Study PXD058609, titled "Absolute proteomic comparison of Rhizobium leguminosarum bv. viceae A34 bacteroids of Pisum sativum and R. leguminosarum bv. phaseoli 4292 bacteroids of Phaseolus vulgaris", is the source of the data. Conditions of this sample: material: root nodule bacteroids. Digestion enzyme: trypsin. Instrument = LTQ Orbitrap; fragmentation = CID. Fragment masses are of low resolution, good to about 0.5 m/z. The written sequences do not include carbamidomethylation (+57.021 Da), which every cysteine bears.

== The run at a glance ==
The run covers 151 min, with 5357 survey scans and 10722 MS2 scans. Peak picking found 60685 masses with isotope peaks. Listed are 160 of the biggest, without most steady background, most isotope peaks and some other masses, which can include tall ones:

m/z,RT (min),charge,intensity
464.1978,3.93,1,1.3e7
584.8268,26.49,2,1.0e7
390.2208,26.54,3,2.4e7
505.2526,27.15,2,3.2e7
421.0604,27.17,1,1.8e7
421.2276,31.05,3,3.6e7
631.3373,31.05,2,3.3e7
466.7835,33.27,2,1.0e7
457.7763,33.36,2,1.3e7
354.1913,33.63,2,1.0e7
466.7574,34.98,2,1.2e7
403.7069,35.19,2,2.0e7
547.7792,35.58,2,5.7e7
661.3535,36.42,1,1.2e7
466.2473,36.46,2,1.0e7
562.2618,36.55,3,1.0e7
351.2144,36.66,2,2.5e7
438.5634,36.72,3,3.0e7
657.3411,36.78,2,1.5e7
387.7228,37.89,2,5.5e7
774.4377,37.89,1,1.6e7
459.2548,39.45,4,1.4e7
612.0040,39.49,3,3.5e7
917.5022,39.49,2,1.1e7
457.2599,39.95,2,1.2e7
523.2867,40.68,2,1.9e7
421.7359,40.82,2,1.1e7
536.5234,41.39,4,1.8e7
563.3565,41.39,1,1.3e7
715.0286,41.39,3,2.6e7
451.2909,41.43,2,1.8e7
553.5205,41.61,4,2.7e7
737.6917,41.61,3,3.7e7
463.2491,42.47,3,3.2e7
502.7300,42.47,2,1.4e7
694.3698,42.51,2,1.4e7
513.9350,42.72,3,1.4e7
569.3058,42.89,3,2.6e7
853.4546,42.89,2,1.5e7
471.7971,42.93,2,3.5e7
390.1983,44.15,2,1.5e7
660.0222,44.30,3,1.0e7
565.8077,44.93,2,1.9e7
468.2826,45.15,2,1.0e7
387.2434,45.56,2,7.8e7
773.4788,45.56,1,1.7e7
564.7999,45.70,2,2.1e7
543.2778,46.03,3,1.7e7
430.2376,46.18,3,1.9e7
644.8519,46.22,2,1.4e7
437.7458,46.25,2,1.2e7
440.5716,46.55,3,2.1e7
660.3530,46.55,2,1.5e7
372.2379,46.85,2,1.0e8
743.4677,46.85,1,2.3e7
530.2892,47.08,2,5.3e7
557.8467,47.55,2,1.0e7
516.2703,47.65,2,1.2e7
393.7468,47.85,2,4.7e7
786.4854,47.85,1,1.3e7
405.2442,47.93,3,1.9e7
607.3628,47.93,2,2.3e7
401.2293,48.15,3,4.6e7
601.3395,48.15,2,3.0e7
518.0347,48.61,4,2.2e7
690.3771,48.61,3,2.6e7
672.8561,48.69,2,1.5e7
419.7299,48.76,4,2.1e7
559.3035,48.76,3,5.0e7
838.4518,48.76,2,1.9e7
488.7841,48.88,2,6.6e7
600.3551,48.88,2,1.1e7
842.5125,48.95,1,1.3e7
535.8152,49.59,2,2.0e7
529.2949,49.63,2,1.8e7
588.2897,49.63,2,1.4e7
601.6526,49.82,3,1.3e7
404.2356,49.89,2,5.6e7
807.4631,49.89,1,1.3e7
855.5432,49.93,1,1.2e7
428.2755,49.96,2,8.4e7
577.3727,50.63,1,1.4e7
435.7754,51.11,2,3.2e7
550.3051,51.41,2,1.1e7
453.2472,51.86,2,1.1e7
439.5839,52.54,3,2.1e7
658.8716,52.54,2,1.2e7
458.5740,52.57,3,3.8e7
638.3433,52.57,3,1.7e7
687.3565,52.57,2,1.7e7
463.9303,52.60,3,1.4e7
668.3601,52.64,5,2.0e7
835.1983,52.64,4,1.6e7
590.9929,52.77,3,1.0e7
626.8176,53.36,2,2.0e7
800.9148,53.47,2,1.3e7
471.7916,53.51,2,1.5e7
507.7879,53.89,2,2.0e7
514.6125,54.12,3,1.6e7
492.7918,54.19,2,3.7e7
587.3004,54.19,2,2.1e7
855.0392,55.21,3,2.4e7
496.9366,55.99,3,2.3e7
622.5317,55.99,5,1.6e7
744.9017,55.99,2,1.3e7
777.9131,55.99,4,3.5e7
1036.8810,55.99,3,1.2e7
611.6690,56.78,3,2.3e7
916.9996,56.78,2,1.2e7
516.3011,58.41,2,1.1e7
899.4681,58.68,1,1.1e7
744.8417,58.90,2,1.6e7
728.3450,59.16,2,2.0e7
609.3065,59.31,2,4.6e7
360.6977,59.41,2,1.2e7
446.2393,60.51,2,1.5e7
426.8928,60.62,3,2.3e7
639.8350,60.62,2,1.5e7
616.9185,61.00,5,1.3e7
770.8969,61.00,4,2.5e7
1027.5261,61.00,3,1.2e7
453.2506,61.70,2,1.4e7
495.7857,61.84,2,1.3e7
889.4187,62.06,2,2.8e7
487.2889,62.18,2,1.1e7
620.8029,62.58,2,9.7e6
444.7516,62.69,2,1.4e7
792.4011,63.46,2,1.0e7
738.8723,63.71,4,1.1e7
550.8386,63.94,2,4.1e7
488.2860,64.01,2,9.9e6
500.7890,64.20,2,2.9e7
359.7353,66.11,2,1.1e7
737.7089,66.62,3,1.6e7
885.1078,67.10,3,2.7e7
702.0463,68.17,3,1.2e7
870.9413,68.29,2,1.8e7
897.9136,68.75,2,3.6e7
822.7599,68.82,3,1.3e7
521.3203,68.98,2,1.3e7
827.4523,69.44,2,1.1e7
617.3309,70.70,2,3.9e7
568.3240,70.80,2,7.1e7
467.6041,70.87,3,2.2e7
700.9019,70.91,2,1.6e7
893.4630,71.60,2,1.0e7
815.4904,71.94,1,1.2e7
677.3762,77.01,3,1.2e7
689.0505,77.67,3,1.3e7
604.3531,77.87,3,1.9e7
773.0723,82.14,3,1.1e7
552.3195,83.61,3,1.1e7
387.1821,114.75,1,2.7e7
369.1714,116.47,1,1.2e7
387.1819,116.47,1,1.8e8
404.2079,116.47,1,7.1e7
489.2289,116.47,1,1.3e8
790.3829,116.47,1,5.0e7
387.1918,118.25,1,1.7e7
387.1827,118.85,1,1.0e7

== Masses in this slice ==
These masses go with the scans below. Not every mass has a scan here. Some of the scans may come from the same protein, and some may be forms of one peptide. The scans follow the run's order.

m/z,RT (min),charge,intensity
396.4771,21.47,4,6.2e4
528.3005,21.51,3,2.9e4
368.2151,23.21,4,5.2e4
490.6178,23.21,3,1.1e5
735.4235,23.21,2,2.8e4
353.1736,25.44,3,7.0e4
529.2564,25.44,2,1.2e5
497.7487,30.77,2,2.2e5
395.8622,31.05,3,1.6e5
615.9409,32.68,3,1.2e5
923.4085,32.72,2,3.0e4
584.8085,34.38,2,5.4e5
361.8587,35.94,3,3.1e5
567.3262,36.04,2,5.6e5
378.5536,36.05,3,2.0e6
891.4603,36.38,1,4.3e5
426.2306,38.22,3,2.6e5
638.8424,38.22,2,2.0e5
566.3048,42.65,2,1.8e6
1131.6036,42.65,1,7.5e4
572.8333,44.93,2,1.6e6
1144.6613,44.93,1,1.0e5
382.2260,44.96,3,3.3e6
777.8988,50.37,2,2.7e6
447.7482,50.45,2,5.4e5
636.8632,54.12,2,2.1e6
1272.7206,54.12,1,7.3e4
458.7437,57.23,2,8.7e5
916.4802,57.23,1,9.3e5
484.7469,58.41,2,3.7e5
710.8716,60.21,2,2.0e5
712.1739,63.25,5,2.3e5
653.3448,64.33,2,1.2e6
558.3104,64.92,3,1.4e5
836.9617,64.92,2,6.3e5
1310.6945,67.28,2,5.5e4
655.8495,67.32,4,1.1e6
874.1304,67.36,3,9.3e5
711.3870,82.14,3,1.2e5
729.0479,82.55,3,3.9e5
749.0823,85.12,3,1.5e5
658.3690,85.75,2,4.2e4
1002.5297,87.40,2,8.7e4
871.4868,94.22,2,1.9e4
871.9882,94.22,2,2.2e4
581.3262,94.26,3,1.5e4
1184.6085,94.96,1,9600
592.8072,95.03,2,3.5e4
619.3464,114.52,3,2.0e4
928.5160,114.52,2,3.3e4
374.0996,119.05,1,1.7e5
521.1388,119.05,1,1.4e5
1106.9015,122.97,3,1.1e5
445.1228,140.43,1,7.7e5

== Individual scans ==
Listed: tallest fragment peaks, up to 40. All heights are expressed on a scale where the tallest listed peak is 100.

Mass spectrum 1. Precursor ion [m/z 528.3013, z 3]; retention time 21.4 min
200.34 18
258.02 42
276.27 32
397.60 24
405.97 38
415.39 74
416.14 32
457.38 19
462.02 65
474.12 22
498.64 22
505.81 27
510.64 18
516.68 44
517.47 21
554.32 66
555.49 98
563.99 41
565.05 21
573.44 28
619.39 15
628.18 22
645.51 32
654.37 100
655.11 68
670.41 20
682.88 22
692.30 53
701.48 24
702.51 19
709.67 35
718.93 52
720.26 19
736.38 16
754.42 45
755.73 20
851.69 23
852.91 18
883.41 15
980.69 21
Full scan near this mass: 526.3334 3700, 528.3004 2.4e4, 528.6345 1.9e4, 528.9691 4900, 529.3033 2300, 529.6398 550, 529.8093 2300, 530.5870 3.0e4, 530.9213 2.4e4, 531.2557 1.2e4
Leading candidate: AEKKPAEKKPAEEK 0.99
What each peak is: y2 +EK 276.27, y5 +PAE 573.44, y6 +K 701.48, y7++ +K 415.39, y10++ +PAE 563.99, y11++ +K 628.18, y12++ +K 692.30, y12+++ 462.02, b4 457.38, b7 +PAE 754.42, b9++ +KK 505.81, b12++ +PAE 654.37, b13++ +E 718.93, b12-H2O++ 645.51, b5 or b10++ 554.32

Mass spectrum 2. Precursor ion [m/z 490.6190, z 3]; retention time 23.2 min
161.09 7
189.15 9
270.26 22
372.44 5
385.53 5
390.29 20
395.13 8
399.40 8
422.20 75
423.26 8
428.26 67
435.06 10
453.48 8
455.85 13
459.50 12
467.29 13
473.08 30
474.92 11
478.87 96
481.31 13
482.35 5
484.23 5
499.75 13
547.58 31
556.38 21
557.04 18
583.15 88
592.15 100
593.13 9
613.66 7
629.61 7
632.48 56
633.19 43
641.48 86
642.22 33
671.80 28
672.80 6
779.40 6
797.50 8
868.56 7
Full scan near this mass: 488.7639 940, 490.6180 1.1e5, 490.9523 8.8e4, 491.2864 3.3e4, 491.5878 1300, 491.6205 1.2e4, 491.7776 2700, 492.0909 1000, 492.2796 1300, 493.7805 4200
Leading candidate: STVADKAPAEKKPK 0.99
What each peak is: y3 +KPK 372.44, y5 +EK 629.61, y7 +PA 797.50, y7++ 399.40, y8 +A 868.56, y8++ 435.06, y10++ +DK 556.38, y11++ +A 592.15, y11+++ 395.13, y12++ +V 641.48, y12+++ 428.26, b2 +ST 189.15, y7-H2O 779.40, y7-H2O++ 390.29, b3-H2O 270.26, a2 161.09

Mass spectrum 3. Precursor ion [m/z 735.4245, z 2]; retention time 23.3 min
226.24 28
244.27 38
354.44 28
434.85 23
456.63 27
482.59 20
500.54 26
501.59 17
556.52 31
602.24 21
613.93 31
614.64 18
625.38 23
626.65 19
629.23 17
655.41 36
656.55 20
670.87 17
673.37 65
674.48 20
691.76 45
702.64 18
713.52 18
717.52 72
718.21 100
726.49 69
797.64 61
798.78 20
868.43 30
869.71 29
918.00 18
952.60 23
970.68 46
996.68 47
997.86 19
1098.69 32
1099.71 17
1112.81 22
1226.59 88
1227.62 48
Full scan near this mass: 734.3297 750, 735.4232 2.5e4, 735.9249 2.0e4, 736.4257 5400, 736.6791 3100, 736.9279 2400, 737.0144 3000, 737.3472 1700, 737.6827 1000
Same neutral mass as scan 2, in a different charge state and at about the same time. The peaks in common include that scan's y5, y7, y8, y8++ and y10++.
Leading candidate: STVADKAPAEKKPK 0.99
What each peak is: y2 +PK 244.27, y4 +KK 500.54, y5 +E 629.23, y7 +PA 797.64, y8 +A 868.43, y8++ 434.85, y9 +K 996.68, y10++ +D 556.52, b6 602.24, b7 +A 673.37, b10 +PAE 970.68, b11 +K 1098.69, b12 +K 1226.59, b12++ 613.93, y2-H2O 226.24, y3-H2O 354.44, b7-H2O 655.41, b10-H2O 952.60, precursor-H2O++ 726.49, b7-H2O isotope 656.55, b7 isotope 674.48, y7 isotope 798.78, y9 isotope 997.86, b11 isotope 1099.71, b12 isotope 1227.62

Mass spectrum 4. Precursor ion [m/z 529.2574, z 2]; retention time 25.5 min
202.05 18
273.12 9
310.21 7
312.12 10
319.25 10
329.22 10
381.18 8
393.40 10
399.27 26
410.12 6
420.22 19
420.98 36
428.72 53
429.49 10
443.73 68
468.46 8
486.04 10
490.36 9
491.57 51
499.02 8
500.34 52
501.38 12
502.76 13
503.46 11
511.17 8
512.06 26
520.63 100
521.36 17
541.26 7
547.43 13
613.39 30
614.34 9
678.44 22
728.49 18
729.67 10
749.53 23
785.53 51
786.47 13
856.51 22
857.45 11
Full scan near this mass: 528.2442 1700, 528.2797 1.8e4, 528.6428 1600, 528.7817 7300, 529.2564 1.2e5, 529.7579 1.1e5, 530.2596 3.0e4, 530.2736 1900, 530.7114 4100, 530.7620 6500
Leading candidate: SNAGDITSHR 0.99
What each peak is: y3 +SHR 399.27, y4 +T 500.34, y5 +I 613.39, y6 +D 728.49, y7 +G 785.53, y7++ 393.40, y8 +A 856.51, y8++ 428.72, y9++ +N 486.04, b2 +SN 202.05, b3 +A 273.12, b6-NH3 541.26, b4-H2O or y2 312.12, precursor-H2O++ 520.63, y4 isotope 501.38, y5 isotope 614.34, y6 isotope 729.67, y7 isotope 786.47, y8 isotope 857.45

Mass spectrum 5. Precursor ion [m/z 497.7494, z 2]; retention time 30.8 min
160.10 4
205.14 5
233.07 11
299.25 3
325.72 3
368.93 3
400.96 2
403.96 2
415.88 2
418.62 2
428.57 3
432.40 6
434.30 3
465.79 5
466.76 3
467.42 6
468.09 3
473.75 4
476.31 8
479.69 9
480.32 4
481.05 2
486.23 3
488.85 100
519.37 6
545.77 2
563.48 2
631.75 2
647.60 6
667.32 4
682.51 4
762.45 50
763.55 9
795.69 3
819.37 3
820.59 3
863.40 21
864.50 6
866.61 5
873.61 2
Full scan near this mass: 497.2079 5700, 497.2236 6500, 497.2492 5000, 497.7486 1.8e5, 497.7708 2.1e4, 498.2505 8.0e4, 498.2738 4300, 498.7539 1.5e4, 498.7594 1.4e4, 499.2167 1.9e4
Leading candidate: MTDQSATIK 0.99
What each peak is: y5 519.37, y7 +DQ 762.45, y8 +T 863.40, b2 +MT 233.07, b4 +DQ 476.31, a2 205.14, precursor-H2O++ 488.85, y7 isotope 763.55, y8 isotope 864.50

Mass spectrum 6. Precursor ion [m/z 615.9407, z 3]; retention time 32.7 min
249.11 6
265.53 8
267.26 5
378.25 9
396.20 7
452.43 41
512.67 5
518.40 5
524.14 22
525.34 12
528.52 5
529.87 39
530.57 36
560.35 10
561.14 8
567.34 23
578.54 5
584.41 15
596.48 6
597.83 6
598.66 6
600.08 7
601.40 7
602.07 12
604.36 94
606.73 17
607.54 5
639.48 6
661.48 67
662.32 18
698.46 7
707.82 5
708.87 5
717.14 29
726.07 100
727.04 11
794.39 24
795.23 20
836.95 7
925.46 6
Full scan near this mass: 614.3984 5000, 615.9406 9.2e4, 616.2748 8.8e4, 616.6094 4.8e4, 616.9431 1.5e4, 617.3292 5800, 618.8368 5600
Leading candidate: [Acetyl]-SEHETTSEGMGEPTRR 0.90
What each peak is: y8++ 452.43, y10++ +SE 560.35, y12++ +TT 661.48, y13++ +E 726.07, y14++ +H 794.39, y14+++ 529.87, b3 +[Acetyl]-SEH 396.20, b13++ 707.82, y11-H2O++ 602.07, b3-H2O 378.25, y13-H2O++ or y13-NH3++ 717.14

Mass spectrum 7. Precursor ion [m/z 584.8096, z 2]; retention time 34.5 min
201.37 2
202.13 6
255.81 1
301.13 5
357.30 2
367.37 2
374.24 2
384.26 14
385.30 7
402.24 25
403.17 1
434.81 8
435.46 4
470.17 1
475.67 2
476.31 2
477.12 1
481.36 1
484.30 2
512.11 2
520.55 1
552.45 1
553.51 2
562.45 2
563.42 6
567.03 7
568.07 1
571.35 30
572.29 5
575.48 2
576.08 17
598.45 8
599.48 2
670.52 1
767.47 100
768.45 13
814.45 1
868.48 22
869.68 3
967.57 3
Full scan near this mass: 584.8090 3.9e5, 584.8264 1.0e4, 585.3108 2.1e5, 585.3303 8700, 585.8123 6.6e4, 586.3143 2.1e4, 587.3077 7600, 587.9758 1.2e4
Leading candidate: SNVTPVPNNAR 0.99
What each peak is: y5 571.35, y7 +PV 767.47, y8 +T 868.48, y8++ 434.81, y9 +V 967.57, b2 +SN 202.13, b3 +V 301.13, b4 +T 402.24, b6 +PV 598.45, b4-H2O 384.26, a4 374.24, precursor-H2O++ 576.08, b4 isotope 403.17, y5 isotope 572.29, b6 isotope 599.48, y7 isotope 768.45

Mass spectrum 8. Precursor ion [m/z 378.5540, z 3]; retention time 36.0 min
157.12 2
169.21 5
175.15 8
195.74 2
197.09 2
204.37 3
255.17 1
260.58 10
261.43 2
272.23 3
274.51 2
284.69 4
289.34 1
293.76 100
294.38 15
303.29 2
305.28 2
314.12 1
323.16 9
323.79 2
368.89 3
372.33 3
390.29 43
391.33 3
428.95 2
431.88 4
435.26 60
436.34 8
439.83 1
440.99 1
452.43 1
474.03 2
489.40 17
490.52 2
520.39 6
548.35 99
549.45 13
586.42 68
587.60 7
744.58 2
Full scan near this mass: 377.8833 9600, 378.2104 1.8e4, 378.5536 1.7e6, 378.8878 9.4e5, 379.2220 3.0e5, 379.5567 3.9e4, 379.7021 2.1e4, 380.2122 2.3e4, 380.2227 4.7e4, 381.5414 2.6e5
Leading candidate: RDYIPVSKR 0.99
What each peak is: y1 +R 175.15, y2 +K 303.29, y3 +S 390.29, y3++ 195.74, y4 +V 489.40, y5 +P 586.42, y5++ 293.76, y7++ +YI 431.88, b2 +RD 272.23, b3 +Y 435.26, b4 +I 548.35, b5++ +P 323.16, y3-H2O 372.33, y5-H2O++ 284.69, y3 isotope 391.33, b3 isotope 436.34, y4 isotope 490.52, b4 isotope 549.45, y5 isotope 587.60

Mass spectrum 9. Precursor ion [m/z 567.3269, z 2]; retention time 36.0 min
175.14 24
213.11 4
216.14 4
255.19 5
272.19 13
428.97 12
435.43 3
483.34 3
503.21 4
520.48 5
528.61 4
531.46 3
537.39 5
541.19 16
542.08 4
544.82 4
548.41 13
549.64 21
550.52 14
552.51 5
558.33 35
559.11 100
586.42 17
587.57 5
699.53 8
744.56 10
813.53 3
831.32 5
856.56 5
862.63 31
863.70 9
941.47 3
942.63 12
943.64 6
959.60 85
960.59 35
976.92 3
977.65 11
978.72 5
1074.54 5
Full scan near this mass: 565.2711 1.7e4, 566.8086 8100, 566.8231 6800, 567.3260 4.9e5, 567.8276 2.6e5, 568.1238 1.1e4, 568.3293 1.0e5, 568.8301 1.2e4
Same neutral mass as scan 8, in a different charge state and at about the same time. Shared peaks include that scan's b2, b3, b4, y1 and y5.
Leading candidate: RDYIPVSKR 0.99
What each peak is: y1 +R 175.14, y5 586.42, y6 +I 699.53, y7 +Y 862.63, y8 +D 977.65, b2 +RD 272.19, b3 +Y 435.43, b4 +I 548.41, b6 +PV 744.56, b8 +SK 959.60, b2-NH3 255.19, b4-NH3 531.46, b7-H2O 813.53, b8-H2O 941.47, b8-NH3 942.63, precursor-H2O++ 558.33, y5 isotope 587.57, y7 isotope 863.70, b8-NH3 isotope 943.64, b8 isotope 960.59, y8 isotope 978.72

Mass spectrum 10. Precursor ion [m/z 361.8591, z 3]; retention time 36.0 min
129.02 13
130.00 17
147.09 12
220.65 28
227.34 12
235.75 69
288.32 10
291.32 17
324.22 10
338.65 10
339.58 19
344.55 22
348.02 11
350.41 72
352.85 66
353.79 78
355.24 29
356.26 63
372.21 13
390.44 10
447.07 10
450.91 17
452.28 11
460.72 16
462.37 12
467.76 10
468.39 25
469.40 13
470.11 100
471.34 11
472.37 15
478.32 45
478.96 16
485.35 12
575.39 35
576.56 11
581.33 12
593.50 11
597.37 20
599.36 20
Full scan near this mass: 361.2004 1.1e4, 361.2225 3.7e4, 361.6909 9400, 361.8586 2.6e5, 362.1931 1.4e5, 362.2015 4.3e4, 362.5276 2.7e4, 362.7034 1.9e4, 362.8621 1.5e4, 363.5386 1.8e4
Leading candidate: KNEIEWHK 0.80
What each peak is: y1 +K 147.09, y3 +WH 470.11, y3++ 235.75, y4 +E 599.36, y7++ +NEI 478.32, b3 +KNE 372.21, b4 +I 485.35, y3-H2O 452.28

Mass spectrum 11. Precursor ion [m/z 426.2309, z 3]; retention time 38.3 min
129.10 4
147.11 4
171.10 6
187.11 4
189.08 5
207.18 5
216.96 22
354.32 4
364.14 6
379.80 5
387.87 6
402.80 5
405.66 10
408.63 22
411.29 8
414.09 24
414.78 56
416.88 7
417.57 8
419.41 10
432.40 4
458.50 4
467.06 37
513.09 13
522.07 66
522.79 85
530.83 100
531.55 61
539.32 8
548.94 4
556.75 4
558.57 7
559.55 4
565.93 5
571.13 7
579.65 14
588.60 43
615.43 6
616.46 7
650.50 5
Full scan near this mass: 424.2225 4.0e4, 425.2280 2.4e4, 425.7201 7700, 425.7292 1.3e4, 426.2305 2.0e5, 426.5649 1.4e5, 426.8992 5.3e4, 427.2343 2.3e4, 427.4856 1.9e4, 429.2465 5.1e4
Leading candidate: TDQSATIKIGDK 0.99
What each peak is: y1 +K 147.11, y7++ 387.87, y9++ +SA 467.06, y10++ +Q 530.83, y11++ +D 588.60, b11++ 565.93, y1-H2O 129.10, a2 189.08, b2 or y4++ 216.96, y11-H2O++ or y11-NH3++ 579.65

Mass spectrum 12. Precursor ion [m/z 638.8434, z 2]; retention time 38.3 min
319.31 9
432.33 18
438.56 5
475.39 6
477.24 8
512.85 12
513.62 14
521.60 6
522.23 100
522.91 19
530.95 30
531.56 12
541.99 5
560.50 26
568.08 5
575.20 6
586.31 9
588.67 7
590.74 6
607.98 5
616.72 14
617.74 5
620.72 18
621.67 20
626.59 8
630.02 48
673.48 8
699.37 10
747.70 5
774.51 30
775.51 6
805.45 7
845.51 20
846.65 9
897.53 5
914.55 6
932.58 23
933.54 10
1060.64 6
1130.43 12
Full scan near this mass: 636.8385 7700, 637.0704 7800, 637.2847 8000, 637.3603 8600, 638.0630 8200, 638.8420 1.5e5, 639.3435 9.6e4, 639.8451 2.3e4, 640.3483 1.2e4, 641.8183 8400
Leading candidate: TDQSATIKIGDK 0.99
What each peak is: y3 +GDK 319.31, y4 +I 432.33, y5 +K 560.50, y6 +I 673.48, y7 +T 774.51, y9 +SA 932.58, y10 +Q 1060.64, y10++ 530.95, y11++ +D 588.67, y9-H2O 914.55, b6-H2O 586.31, b7-H2O 699.37, a5 475.39, b8 or y8 845.51, precursor-H2O++ 630.02, y7 isotope 775.51, y9 isotope 933.54

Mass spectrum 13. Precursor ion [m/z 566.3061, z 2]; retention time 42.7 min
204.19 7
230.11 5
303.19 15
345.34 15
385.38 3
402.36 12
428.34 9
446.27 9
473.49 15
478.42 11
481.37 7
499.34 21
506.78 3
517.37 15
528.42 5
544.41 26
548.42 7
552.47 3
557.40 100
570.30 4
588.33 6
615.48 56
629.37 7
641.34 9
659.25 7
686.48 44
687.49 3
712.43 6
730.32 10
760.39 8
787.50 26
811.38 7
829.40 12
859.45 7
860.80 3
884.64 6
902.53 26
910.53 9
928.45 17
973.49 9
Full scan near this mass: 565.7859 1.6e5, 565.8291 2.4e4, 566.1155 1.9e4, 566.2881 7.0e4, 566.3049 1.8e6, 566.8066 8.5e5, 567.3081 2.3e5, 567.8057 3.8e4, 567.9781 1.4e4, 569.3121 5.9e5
Leading candidate: TGADTAAAAVVGK 0.99
What each peak is: y2 +GK 204.19, y3 +V 303.19, y4 +V 402.36, y5 +A 473.49, y6 +A 544.41, y7 +A 615.48, y8 +A 686.48, y9 +T 787.50, y10 +D 902.53, y11 +A 973.49, b3 +TGA 230.11, b4 +D 345.34, b5 +T 446.27, b6 +A 517.37, b7 +A 588.33, b8 +A 659.25, b9 +A 730.32, b10 +V 829.40, b11 +V 928.45, y10-H2O 884.64, y11-H2O++ 478.42, b5-H2O 428.34, b6-H2O 499.34, b7-H2O 570.30, b8-H2O 641.34, b9-H2O 712.43, b10-H2O 811.38, b11-H2O 910.53, precursor-H2O++ 557.40, y8 isotope 687.49

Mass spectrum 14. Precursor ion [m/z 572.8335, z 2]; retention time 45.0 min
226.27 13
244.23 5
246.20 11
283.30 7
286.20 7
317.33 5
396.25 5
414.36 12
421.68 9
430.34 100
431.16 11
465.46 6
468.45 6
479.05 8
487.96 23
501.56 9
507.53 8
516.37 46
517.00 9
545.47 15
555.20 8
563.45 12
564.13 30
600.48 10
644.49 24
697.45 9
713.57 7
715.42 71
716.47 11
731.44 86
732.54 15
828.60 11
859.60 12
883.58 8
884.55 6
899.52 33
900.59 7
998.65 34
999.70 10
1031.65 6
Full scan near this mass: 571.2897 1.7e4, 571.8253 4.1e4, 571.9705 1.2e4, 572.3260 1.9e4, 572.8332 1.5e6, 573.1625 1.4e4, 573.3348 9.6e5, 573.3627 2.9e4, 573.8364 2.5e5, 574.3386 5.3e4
Leading candidate: IGDKSVDLAVK 0.99
What each peak is: y2 +VK 246.20, y3 +A 317.33, y4 +L 430.34, y5 +D 545.47, y6 +V 644.49, y7 +S 731.44, y8 +K 859.60, y9++ +D 487.96, y10 +G 1031.65, y10++ 516.37, b3 +IGD 286.20, b4 +K 414.36, b5 +S 501.56, b6 +V 600.48, b7 +D 715.42, b8 +L 828.60, b9 +A 899.52, b10 +V 998.65, y7-H2O 713.57, y9-H2O++ 479.05, y10-H2O++ 507.53, b4-H2O 396.25, b7-H2O 697.45, precursor-H2O++ 564.13, y4 isotope 431.16, b7 isotope 716.47, y7 isotope 732.54, b9 isotope 900.59, b10 isotope 999.70

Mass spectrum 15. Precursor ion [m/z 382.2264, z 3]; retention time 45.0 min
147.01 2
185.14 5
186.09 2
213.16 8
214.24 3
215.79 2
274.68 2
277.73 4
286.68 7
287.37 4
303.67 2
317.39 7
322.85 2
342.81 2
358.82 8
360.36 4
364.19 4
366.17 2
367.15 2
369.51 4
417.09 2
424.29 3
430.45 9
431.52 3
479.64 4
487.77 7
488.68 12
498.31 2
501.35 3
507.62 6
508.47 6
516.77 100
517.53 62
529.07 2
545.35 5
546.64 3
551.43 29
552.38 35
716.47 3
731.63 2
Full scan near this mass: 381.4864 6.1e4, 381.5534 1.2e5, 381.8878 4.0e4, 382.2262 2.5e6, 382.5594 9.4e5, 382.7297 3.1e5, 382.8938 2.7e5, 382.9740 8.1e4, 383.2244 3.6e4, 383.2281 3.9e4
Same neutral mass as scan 14, in a different charge state and at about the same time. Recurring here: that scan's b5, y3, y4, y5, y7 and y10++.
Leading candidate: IGDKSVDLAVK 0.99
What each peak is: y3 +AVK 317.39, y4 +L 430.45, y5 +D 545.35, y6++ +V 322.85, y7 +S 731.63, y10++ +GDK 516.77, b5 501.35, y4 isotope 431.52

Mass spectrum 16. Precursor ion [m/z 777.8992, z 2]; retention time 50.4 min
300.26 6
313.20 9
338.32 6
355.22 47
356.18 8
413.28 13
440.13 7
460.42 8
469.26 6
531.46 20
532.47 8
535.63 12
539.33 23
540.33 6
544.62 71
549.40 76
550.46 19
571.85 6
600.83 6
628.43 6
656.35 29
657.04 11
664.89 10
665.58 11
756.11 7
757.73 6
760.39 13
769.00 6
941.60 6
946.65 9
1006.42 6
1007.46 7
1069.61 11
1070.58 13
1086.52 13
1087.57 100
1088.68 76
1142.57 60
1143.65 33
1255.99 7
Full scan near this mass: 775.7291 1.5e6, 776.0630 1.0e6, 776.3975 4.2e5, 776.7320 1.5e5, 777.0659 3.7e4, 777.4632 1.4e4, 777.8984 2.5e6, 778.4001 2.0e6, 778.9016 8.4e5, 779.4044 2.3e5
Leading candidate: NANLPVDAQATAVDR 0.90
What each peak is: y4 460.42, y7 +QAT 760.39, y9 +DA 946.65, y11 +PV 1142.57, y11++ 571.85, y12++ +L 628.43, b3 +NAN 300.26, b4 +L 413.28, precursor-H2O++ 769.00, y11 isotope 1143.65

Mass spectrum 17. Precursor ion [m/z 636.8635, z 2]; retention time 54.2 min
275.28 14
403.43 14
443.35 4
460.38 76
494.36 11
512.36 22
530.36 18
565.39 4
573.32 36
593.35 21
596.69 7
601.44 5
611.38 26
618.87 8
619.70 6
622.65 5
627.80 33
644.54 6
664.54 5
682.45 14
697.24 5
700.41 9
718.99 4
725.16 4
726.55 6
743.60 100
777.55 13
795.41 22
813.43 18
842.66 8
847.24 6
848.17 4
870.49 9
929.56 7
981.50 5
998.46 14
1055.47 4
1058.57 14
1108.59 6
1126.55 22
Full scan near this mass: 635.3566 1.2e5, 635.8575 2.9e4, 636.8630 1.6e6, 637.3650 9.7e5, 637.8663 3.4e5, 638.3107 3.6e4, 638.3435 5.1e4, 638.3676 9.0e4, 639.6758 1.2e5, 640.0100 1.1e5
Leading candidate: LTESVVALGQGAK 0.99
What each peak is: y3 +GAK 275.28, y4 +Q 403.43, y5 +G 460.38, y6 +L 573.32, y7 +A 644.54, y8 +V 743.60, y10 +SV 929.56, y11 +E 1058.57, b5 530.36, b7 +VA 700.41, b8 +L 813.43, b9 +G 870.49, b10 +Q 998.46, b11 +G 1055.47, b12 +A 1126.55, y5-NH3 443.35, y8-NH3 726.55, b5-H2O 512.36, b6-H2O 611.38, b7-H2O 682.45, b8-H2O 795.41, b10-NH3 981.50, b12-H2O 1108.59, a6 601.44, precursor-H2O++ 627.80

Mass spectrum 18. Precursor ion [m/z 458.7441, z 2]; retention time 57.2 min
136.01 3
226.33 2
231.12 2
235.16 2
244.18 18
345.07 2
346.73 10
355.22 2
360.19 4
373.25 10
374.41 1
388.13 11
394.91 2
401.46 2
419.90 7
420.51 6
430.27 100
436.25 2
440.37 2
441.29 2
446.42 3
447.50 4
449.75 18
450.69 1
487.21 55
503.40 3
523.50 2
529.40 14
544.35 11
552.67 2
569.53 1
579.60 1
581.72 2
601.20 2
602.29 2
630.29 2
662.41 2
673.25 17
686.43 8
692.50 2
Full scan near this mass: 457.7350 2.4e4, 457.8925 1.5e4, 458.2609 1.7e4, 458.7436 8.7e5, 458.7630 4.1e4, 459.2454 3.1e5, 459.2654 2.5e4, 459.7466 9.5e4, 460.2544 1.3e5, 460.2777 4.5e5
Leading candidate: [Gln->pyro-Glu]-QLYVGEPK 0.99
What each peak is: y2 +PK 244.18, y3 +E 373.25, y4 +G 430.27, y5 +V 529.40, y6++ +Y 346.73, b3 +[Gln->pyro-Glu]-QLY 388.13, b4 +V 487.21, b5 +G 544.35, b6 +E 673.25, y3-H2O 355.22, a3 360.19, precursor-H2O++ 449.75, Y immonium 136.01, y3 isotope 374.41

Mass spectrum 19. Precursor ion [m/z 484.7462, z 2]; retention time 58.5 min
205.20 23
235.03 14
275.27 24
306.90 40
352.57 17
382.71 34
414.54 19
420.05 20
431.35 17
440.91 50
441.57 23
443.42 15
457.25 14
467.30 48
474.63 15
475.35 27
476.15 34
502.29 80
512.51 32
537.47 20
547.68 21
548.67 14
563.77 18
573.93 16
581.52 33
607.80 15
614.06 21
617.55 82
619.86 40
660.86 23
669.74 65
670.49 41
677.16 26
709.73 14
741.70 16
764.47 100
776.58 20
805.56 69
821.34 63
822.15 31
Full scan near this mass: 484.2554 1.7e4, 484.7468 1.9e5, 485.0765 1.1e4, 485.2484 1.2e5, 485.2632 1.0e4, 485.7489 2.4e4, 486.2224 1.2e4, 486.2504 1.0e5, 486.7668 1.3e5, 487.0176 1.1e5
Leading candidate: FGFDNLQK 0.99
What each peak is: y2 +QK 275.27, y4 +NL 502.29, y5 +D 617.55, y6 +F 764.47, y6++ 382.71, y7 +G 821.34, b2 +FG 205.20, b4 +FD 467.30, b5 +N 581.52, precursor-H2O++ 476.15, y7 isotope 822.15

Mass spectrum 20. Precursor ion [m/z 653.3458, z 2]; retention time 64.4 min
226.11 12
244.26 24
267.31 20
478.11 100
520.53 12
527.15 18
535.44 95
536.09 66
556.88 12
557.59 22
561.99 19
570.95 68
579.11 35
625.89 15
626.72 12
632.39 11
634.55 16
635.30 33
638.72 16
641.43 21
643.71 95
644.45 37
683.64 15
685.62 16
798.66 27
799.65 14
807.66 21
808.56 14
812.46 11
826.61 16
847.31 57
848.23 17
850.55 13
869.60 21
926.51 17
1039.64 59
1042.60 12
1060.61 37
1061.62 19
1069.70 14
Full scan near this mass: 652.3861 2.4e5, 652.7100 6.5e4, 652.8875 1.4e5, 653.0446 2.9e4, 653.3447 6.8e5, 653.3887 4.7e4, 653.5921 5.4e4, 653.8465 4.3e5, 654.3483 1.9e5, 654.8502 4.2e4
Leading candidate: ALAEAAREGGLTF 0.99
What each peak is: y2 +TF 267.31, y8 850.55, b7 683.64, b8 +E 812.46, b9 +G 869.60, b10 +G 926.51, b11 +L 1039.64, b11++ 520.53, b12++ +T 570.95, precursor-H2O++ 644.45

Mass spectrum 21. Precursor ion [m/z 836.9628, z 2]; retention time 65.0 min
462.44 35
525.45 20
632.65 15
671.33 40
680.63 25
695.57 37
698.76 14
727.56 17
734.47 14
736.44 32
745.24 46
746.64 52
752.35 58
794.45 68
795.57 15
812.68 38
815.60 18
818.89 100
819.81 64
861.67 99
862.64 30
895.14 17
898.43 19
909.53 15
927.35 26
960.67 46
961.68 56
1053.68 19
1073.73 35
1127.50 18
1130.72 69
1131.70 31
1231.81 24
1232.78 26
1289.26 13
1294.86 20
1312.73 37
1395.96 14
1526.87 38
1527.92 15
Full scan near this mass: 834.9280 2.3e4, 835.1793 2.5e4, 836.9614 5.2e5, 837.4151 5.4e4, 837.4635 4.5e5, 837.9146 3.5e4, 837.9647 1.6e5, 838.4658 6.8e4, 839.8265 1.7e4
Leading candidate: LAEAGTGLVDNGLTTIK 0.99
What each peak is: y4 462.44, y6 +GL 632.65, y7 +N 746.64, y8 +D 861.67, y9 +V 960.67, y10 +L 1073.73, y11 +G 1130.72, y12 +T 1231.81, y14++ +AG 680.63, y15++ +E 745.24, b9 812.68, b14 1312.73, b16 +TI 1526.87, b6-H2O 525.45, b10-H2O 909.53, b14-H2O 1294.86, b15-H2O 1395.96, y8 isotope 862.64, y11 isotope 1131.70, b16 isotope 1527.92

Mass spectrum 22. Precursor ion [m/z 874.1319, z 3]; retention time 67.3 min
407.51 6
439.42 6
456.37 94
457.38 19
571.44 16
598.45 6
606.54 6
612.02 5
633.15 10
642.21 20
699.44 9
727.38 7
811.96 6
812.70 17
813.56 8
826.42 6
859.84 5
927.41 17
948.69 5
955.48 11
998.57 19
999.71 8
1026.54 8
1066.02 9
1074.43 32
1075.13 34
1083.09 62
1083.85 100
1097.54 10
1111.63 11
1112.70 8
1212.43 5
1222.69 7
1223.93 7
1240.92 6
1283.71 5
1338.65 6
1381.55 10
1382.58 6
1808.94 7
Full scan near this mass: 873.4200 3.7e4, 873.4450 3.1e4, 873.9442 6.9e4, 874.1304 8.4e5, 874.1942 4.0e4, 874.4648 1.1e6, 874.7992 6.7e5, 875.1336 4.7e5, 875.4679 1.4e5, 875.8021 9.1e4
Leading candidate: NRTPEEVEAANAVQLADLKDPIAR 0.99
What each peak is: y4 456.37, y5 +D 571.44, y6 +K 699.44, y7 +L 812.70, y9 +AD 998.57, y10 +L 1111.63, b5 598.45, b6 +E 727.38, b7 +V 826.42, b8 +E 955.48, b9 +A 1026.54, b10 +A 1097.54, b11++ +N 606.54, b12++ +A 642.21, b13 +V 1381.55, b15++ +QL 811.96, b17 +AD 1808.94, b20++ +LKD 1083.09, y4-NH3 439.42, y11-NH3 1222.69, b12-H2O++ or b12-NH3++ 633.15, y8 or a8 927.41, b20-H2O++ or b20-NH3++ 1074.43, y4 isotope 457.38, y7 isotope 813.56, y9 isotope 999.71, y10 isotope 1112.70, b13 isotope 1382.58

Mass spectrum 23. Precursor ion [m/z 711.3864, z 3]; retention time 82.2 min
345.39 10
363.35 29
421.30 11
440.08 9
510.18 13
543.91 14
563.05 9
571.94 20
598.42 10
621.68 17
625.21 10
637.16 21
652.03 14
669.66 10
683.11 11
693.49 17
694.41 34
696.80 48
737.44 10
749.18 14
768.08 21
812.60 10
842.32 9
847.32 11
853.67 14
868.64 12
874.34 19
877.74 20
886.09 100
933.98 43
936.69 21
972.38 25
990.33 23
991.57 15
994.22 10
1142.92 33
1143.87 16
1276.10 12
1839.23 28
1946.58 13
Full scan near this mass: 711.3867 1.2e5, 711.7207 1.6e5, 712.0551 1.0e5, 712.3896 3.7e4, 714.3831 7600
Leading candidate: KGPAPQNLAIPTFSFLSDTK 0.75; KGPAPQNLAIPTFSFISDTK 0.10
The I/L forms fit the peaks equally well.
What each peak is under the best match: y3 +DTK 363.35, y10 1142.92, y10++ 571.94, b7 693.49, b9 +LA 877.74, b16++ 842.32, y3-H2O 345.39, y10-H2O++ 563.05, b18-H2O++ 933.98, y10 isotope 1143.87

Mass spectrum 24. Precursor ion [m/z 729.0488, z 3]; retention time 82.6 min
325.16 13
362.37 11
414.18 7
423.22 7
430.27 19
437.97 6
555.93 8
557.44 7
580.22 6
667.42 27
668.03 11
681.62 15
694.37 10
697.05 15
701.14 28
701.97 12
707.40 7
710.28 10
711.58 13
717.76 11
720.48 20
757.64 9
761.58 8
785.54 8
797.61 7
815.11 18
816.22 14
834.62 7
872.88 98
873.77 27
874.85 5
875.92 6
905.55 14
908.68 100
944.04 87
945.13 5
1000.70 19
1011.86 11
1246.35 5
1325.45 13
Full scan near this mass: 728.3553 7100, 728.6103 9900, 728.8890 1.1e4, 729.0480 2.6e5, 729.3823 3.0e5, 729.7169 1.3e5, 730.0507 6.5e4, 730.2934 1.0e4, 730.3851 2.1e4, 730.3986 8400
Leading candidate: ADIAADDLSAQVAALRNDLSR 0.60
What each peak is: y13++ 701.14, y15++ +DL 815.11, y16++ +D 872.88, y19+++ +IAA 667.42, b6 557.44, b8 +DL 785.54, y14++ or a8 757.64

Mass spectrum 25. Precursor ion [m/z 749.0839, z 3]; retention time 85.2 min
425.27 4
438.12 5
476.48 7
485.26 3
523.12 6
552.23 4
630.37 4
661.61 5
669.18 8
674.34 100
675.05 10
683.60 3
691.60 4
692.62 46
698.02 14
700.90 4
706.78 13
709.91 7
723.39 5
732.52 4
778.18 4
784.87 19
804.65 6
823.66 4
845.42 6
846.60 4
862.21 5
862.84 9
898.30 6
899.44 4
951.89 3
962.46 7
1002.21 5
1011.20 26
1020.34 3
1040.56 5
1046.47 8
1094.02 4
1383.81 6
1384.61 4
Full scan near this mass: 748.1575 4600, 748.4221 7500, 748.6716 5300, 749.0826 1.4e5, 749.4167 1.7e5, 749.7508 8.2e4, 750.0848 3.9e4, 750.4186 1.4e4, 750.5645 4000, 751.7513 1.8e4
Leading candidate: GPAPQNLAIPTFSFLSDTKIK 0.65; GPAPQNLAIPTFSFISDTKIK 0.25
The I/L forms fit the peaks equally well.
What each peak is under the best match: y6 691.60, y7 +L 804.65, y8++ +F 476.48, y12 1383.81, y12++ 692.62, y14++ +AI 784.87, y16++ +NL 898.30, y17++ +Q 962.46, y18+++ +P 674.34, y19++ +A 1046.47, y19+++ 698.02, b9 862.84, b15++ 778.18, y12-H2O++ 683.60, b8-NH3 732.52

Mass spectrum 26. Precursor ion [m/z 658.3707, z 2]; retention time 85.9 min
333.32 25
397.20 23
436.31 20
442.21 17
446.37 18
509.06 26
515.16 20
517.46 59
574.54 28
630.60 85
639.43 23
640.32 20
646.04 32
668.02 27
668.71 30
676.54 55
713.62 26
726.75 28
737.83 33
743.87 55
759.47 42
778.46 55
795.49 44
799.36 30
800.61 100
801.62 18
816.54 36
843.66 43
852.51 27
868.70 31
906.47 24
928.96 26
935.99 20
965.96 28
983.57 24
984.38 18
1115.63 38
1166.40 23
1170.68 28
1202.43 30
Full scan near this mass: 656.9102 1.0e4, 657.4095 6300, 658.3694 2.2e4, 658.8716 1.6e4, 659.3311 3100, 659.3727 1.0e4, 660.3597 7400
Leading candidate: ISADEGILALWK 0.99
What each peak is: y2 +WK 333.32, y3 +L 446.37, y4 +A 517.46, y5 +L 630.60, y6 +I 743.87, y7 +G 800.61, y10 +ADE 1115.63, y11 +S 1202.43, b8 799.36, b10 +AL 983.57, b9-H2O 852.51, y7 isotope 801.62, b10 isotope 984.38

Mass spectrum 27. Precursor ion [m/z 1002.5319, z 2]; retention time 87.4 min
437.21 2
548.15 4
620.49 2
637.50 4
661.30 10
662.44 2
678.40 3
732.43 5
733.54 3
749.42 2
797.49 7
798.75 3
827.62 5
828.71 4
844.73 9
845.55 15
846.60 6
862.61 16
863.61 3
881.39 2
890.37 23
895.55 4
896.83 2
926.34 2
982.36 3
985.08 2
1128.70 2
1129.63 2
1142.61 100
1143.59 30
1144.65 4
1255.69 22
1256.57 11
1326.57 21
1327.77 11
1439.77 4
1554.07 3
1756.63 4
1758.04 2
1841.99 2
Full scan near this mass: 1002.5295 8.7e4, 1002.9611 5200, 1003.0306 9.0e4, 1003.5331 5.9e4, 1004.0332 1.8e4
Leading candidate: GPAPQNLAIPTFSFLSDTK 0.75; GPAPQNLAIPTFSFISDTK 0.10
The I/L forms fit the peaks equally well.
What each peak is under the best match: y7 797.49, y10 +PTF 1142.61, y11 +I 1255.69, y12 +A 1326.57, y13 +L 1439.77, y16++ +PQN 890.37, b7 678.40, b8 +A 749.42, b9 +I 862.61, b6-NH3 548.15, b7-NH3 661.30, b8-NH3 732.43, b9-H2O 844.73, b9-NH3 845.55, b7-NH3 isotope 662.44, b8-NH3 isotope 733.54, b9-NH3 isotope 846.60, b9 isotope 863.61, y10 isotope 1143.59, y11 isotope 1256.57, y12 isotope 1327.77

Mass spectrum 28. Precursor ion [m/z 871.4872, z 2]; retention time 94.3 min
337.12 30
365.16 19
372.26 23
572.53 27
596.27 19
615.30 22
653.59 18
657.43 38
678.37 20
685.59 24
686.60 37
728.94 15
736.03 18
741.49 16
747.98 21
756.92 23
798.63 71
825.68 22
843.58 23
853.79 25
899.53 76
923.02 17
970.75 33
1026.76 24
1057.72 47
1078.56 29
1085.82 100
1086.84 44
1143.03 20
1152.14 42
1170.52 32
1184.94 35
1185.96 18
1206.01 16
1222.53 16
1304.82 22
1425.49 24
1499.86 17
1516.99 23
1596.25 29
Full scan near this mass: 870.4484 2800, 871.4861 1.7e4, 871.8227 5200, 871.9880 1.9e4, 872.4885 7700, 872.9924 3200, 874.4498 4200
Leading candidate: LEEGEVDATLLALAGLK 0.99
What each peak is: y6 572.53, y7 +L 685.59, y8 +L 798.63, y9 +T 899.53, y10 +A 970.75, y11 +D 1085.82, y12 +V 1184.94, y15 +EGE 1499.86, b3 +LEE 372.26, b6 +GEV 657.43, b8 +DA 843.58, b10 +TL 1057.72, b11 +L 1170.52, y15-H2O++ 741.49, y11 isotope 1086.84, y12 isotope 1185.96

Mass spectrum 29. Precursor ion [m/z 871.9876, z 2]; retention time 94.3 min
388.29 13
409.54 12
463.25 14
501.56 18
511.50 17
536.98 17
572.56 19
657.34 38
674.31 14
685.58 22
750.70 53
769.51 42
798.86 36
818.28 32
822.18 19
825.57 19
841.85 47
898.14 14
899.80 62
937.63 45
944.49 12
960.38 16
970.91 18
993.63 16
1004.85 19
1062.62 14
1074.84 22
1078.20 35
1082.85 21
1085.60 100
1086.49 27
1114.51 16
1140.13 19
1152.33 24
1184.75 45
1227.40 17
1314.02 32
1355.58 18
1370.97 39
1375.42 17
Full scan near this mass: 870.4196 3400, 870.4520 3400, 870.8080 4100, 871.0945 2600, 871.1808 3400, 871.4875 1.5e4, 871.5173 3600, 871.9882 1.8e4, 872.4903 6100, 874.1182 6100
Leading candidate: LEEGEVDATLLALAGLK via the M+1 peak 0.99
What each peak is: y4 388.29, y5 +L 501.56, y6 +A 572.56, y7 +L 685.58, y8 +L 798.86, y9 +T 899.80, y10 +A 970.91, y11 +D 1085.60, y12 +V 1184.75, y13 +E 1314.02, y14 +G 1370.97, y15++ +E 750.70, b6 657.34, b9 +DAT 944.49, b8-H2O 825.57, y11 isotope 1086.49

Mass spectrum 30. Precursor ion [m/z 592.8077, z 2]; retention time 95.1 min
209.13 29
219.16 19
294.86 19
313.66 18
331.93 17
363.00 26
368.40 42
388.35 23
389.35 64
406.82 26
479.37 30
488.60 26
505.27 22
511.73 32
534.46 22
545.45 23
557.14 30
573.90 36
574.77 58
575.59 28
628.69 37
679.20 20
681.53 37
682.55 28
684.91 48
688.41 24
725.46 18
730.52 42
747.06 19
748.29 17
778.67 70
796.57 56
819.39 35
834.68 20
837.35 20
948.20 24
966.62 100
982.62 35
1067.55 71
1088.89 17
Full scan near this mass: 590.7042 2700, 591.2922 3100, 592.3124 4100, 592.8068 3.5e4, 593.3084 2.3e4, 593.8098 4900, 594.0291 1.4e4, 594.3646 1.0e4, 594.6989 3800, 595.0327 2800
Leading candidate: ALGFPTTMFTV 0.99
What each peak is: y2 +TV 219.16, y7 796.57, b4 389.35, b7 +PTT 688.41, b8 +M 819.39, b9 +F 966.62, b10 +T 1067.55

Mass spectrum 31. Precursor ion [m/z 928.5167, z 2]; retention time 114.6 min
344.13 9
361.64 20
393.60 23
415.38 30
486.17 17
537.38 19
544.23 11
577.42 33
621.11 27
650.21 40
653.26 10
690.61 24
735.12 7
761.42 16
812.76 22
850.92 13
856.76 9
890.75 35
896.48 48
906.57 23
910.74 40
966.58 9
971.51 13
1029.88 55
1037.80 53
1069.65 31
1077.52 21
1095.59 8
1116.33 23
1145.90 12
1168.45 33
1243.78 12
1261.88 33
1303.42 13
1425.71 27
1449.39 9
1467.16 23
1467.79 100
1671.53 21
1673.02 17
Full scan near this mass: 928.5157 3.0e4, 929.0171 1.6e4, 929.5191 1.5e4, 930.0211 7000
Compared with scan 30, this peptide measures about 671.42 Da heavier. Shared peaks include scan 30's b9. Shifted by that mass: that scan's y2 to 890.75 (y8 here), y7 to 1467.79 (y13 here).
Leading candidate: ALGFPTTMFTVLFALAR 0.99
What each peak is: y5 577.42, y6 +L 690.61, y8 +TV 890.75, y9 +F 1037.80, y10 +M 1168.45, y13 +PTT 1467.79, b5 486.17, b9 966.58

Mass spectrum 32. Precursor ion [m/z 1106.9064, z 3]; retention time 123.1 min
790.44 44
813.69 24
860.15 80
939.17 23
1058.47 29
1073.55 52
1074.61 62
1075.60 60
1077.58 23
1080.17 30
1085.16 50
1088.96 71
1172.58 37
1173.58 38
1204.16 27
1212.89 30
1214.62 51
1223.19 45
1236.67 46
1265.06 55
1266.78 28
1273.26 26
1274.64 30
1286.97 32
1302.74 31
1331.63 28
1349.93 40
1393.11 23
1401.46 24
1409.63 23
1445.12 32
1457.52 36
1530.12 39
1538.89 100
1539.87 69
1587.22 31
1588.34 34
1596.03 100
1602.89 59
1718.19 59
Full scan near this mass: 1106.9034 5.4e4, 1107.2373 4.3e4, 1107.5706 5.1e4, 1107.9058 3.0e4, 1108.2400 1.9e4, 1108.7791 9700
Leading candidate: no reliable match

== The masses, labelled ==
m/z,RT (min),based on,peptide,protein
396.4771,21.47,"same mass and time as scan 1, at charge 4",AEKKPAEKKPAEEK,Histone H2B (V7BUT2)
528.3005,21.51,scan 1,AEKKPAEKKPAEEK,Histone H2B (V7BUT2)
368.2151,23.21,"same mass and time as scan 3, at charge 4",STVADKAPAEKKPK,Histone H2B (V7BUT2)
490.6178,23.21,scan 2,STVADKAPAEKKPK,Histone H2B (V7BUT2)
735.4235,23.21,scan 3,STVADKAPAEKKPK,Histone H2B (V7BUT2)
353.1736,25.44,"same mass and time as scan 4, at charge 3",SNAGDITSHR,gdh
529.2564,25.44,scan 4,SNAGDITSHR,gdh
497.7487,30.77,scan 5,MTDQSATIK,gltA
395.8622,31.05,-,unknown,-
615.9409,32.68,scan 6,[Acetyl]-SEHETTSEGMGEPTRR,fbcF
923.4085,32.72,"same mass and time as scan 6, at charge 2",[Acetyl]-SEHETTSEGMGEPTRR,fbcF
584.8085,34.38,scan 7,SNVTPVPNNAR,Putative nitrogen fixation protein (A0A7W7E482)
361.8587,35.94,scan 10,KNEIEWHK (uncertain),-
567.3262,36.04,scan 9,RDYIPVSKR,gltA
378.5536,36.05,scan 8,RDYIPVSKR,gltA
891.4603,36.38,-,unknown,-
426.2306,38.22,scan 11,TDQSATIKIGDK,gltA
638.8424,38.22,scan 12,TDQSATIKIGDK,gltA
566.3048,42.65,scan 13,TGADTAAAAVVGK,rplR
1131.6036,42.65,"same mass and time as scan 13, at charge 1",TGADTAAAAVVGK,rplR
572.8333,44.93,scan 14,IGDKSVDLAVK,gltA
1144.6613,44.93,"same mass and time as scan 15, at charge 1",IGDKSVDLAVK,gltA
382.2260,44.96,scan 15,IGDKSVDLAVK,gltA
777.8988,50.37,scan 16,NANLPVDAQATAVDR,fbcF
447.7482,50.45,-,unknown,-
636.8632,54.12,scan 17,LTESVVALGQGAK,DUF883 domain-containing protein (A0A2K9Z2K8)
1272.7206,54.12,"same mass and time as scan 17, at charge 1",LTESVVALGQGAK,DUF883 domain-containing protein (A0A2K9Z2K8)
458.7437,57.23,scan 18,[Gln->pyro-Glu]-QLYVGEPK,gltA
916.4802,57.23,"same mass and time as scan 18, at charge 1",[Gln->pyro-Glu]-QLYVGEPK,gltA
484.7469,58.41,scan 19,FGFDNLQK,Putative nitrogen fixation protein (A0A7W7E482)
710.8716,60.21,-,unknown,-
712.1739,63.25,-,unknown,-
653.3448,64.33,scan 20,ALAEAAREGGLTF,rplR
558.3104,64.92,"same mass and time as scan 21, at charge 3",LAEAGTGLVDNGLTTIK,Putative nitrogen fixation protein (A0A7W7E482)
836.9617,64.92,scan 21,LAEAGTGLVDNGLTTIK,Putative nitrogen fixation protein (A0A7W7E482)
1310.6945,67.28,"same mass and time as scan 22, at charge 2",NRTPEEVEAANAVQLADLKDPIAR,fbcF
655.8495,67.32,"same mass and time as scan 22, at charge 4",NRTPEEVEAANAVQLADLKDPIAR,fbcF
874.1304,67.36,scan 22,NRTPEEVEAANAVQLADLKDPIAR,fbcF
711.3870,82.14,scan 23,KGPAPQNLAIPTFSFLSDTK (I or L uncertain),fbcF
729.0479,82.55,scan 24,ADIAADDLSAQVAALRNDLSR (uncertain),"DUF883 domain-containing protein (A0A2K9Z2K8), if the peptide is right"
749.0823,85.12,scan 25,GPAPQNLAIPTFSFLSDTKIK (I or L uncertain),fbcF
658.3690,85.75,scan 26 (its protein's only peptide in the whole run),ISADEGILALWK,Mitochondrial 2-oxoglutarate/malate carrier protein (V5NAN1) (rests on one peptide)
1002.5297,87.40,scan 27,GPAPQNLAIPTFSFLSDTK (I or L uncertain),fbcF
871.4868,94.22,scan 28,LEEGEVDATLLALAGLK,hemC
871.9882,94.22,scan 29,LEEGEVDATLLALAGLK via the M+1 peak,hemC
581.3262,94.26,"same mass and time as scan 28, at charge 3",LEEGEVDATLLALAGLK,hemC
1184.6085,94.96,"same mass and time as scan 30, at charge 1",ALGFPTTMFTV,gltA
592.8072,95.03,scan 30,ALGFPTTMFTV,gltA
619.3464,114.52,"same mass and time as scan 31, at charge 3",ALGFPTTMFTVLFALAR,gltA
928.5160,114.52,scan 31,ALGFPTTMFTVLFALAR,gltA
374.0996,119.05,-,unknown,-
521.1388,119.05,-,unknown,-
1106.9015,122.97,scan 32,unknown,-
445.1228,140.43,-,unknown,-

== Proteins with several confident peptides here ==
- Scans 1, 2 and 3: 2 peptides of Histone H2B (PHAVU_005G015300g, V7BUT2, Phaseolus vulgaris). These scans cover residues 5-18 and 20-33 of its 147 residues.
- Scans 5, 8, 9, 11, 12, 14, 15, 18, 30 and 31: 7 peptides of Citrate synthase (gltA, A0A8G2J2N4). These scans cover residues 1-20, 373-389 and 413-429 of its 429 residues.
- Scans 6, 16, 22, 23, 25 and 27: 6 peptides of Ubiquinol-cytochrome c reductase iron-sulfur subunit (fbcF, Q8KU06). These scans cover residues 5-20, 84-122 and 172-193 of its 195 residues.
- Scans 7, 19 and 21: 3 peptides of Putative nitrogen fixation protein (GGE66_006764, A0A7W7E482). These scans cover residues 2-12 and 129-153 of its 161 residues.
- Scans 13 and 20: 2 peptides of Large ribosomal subunit protein uL18 (rplR, A0A2Z4YBH4). These scans cover residues 67-79 and 108-120 of its 120 residues.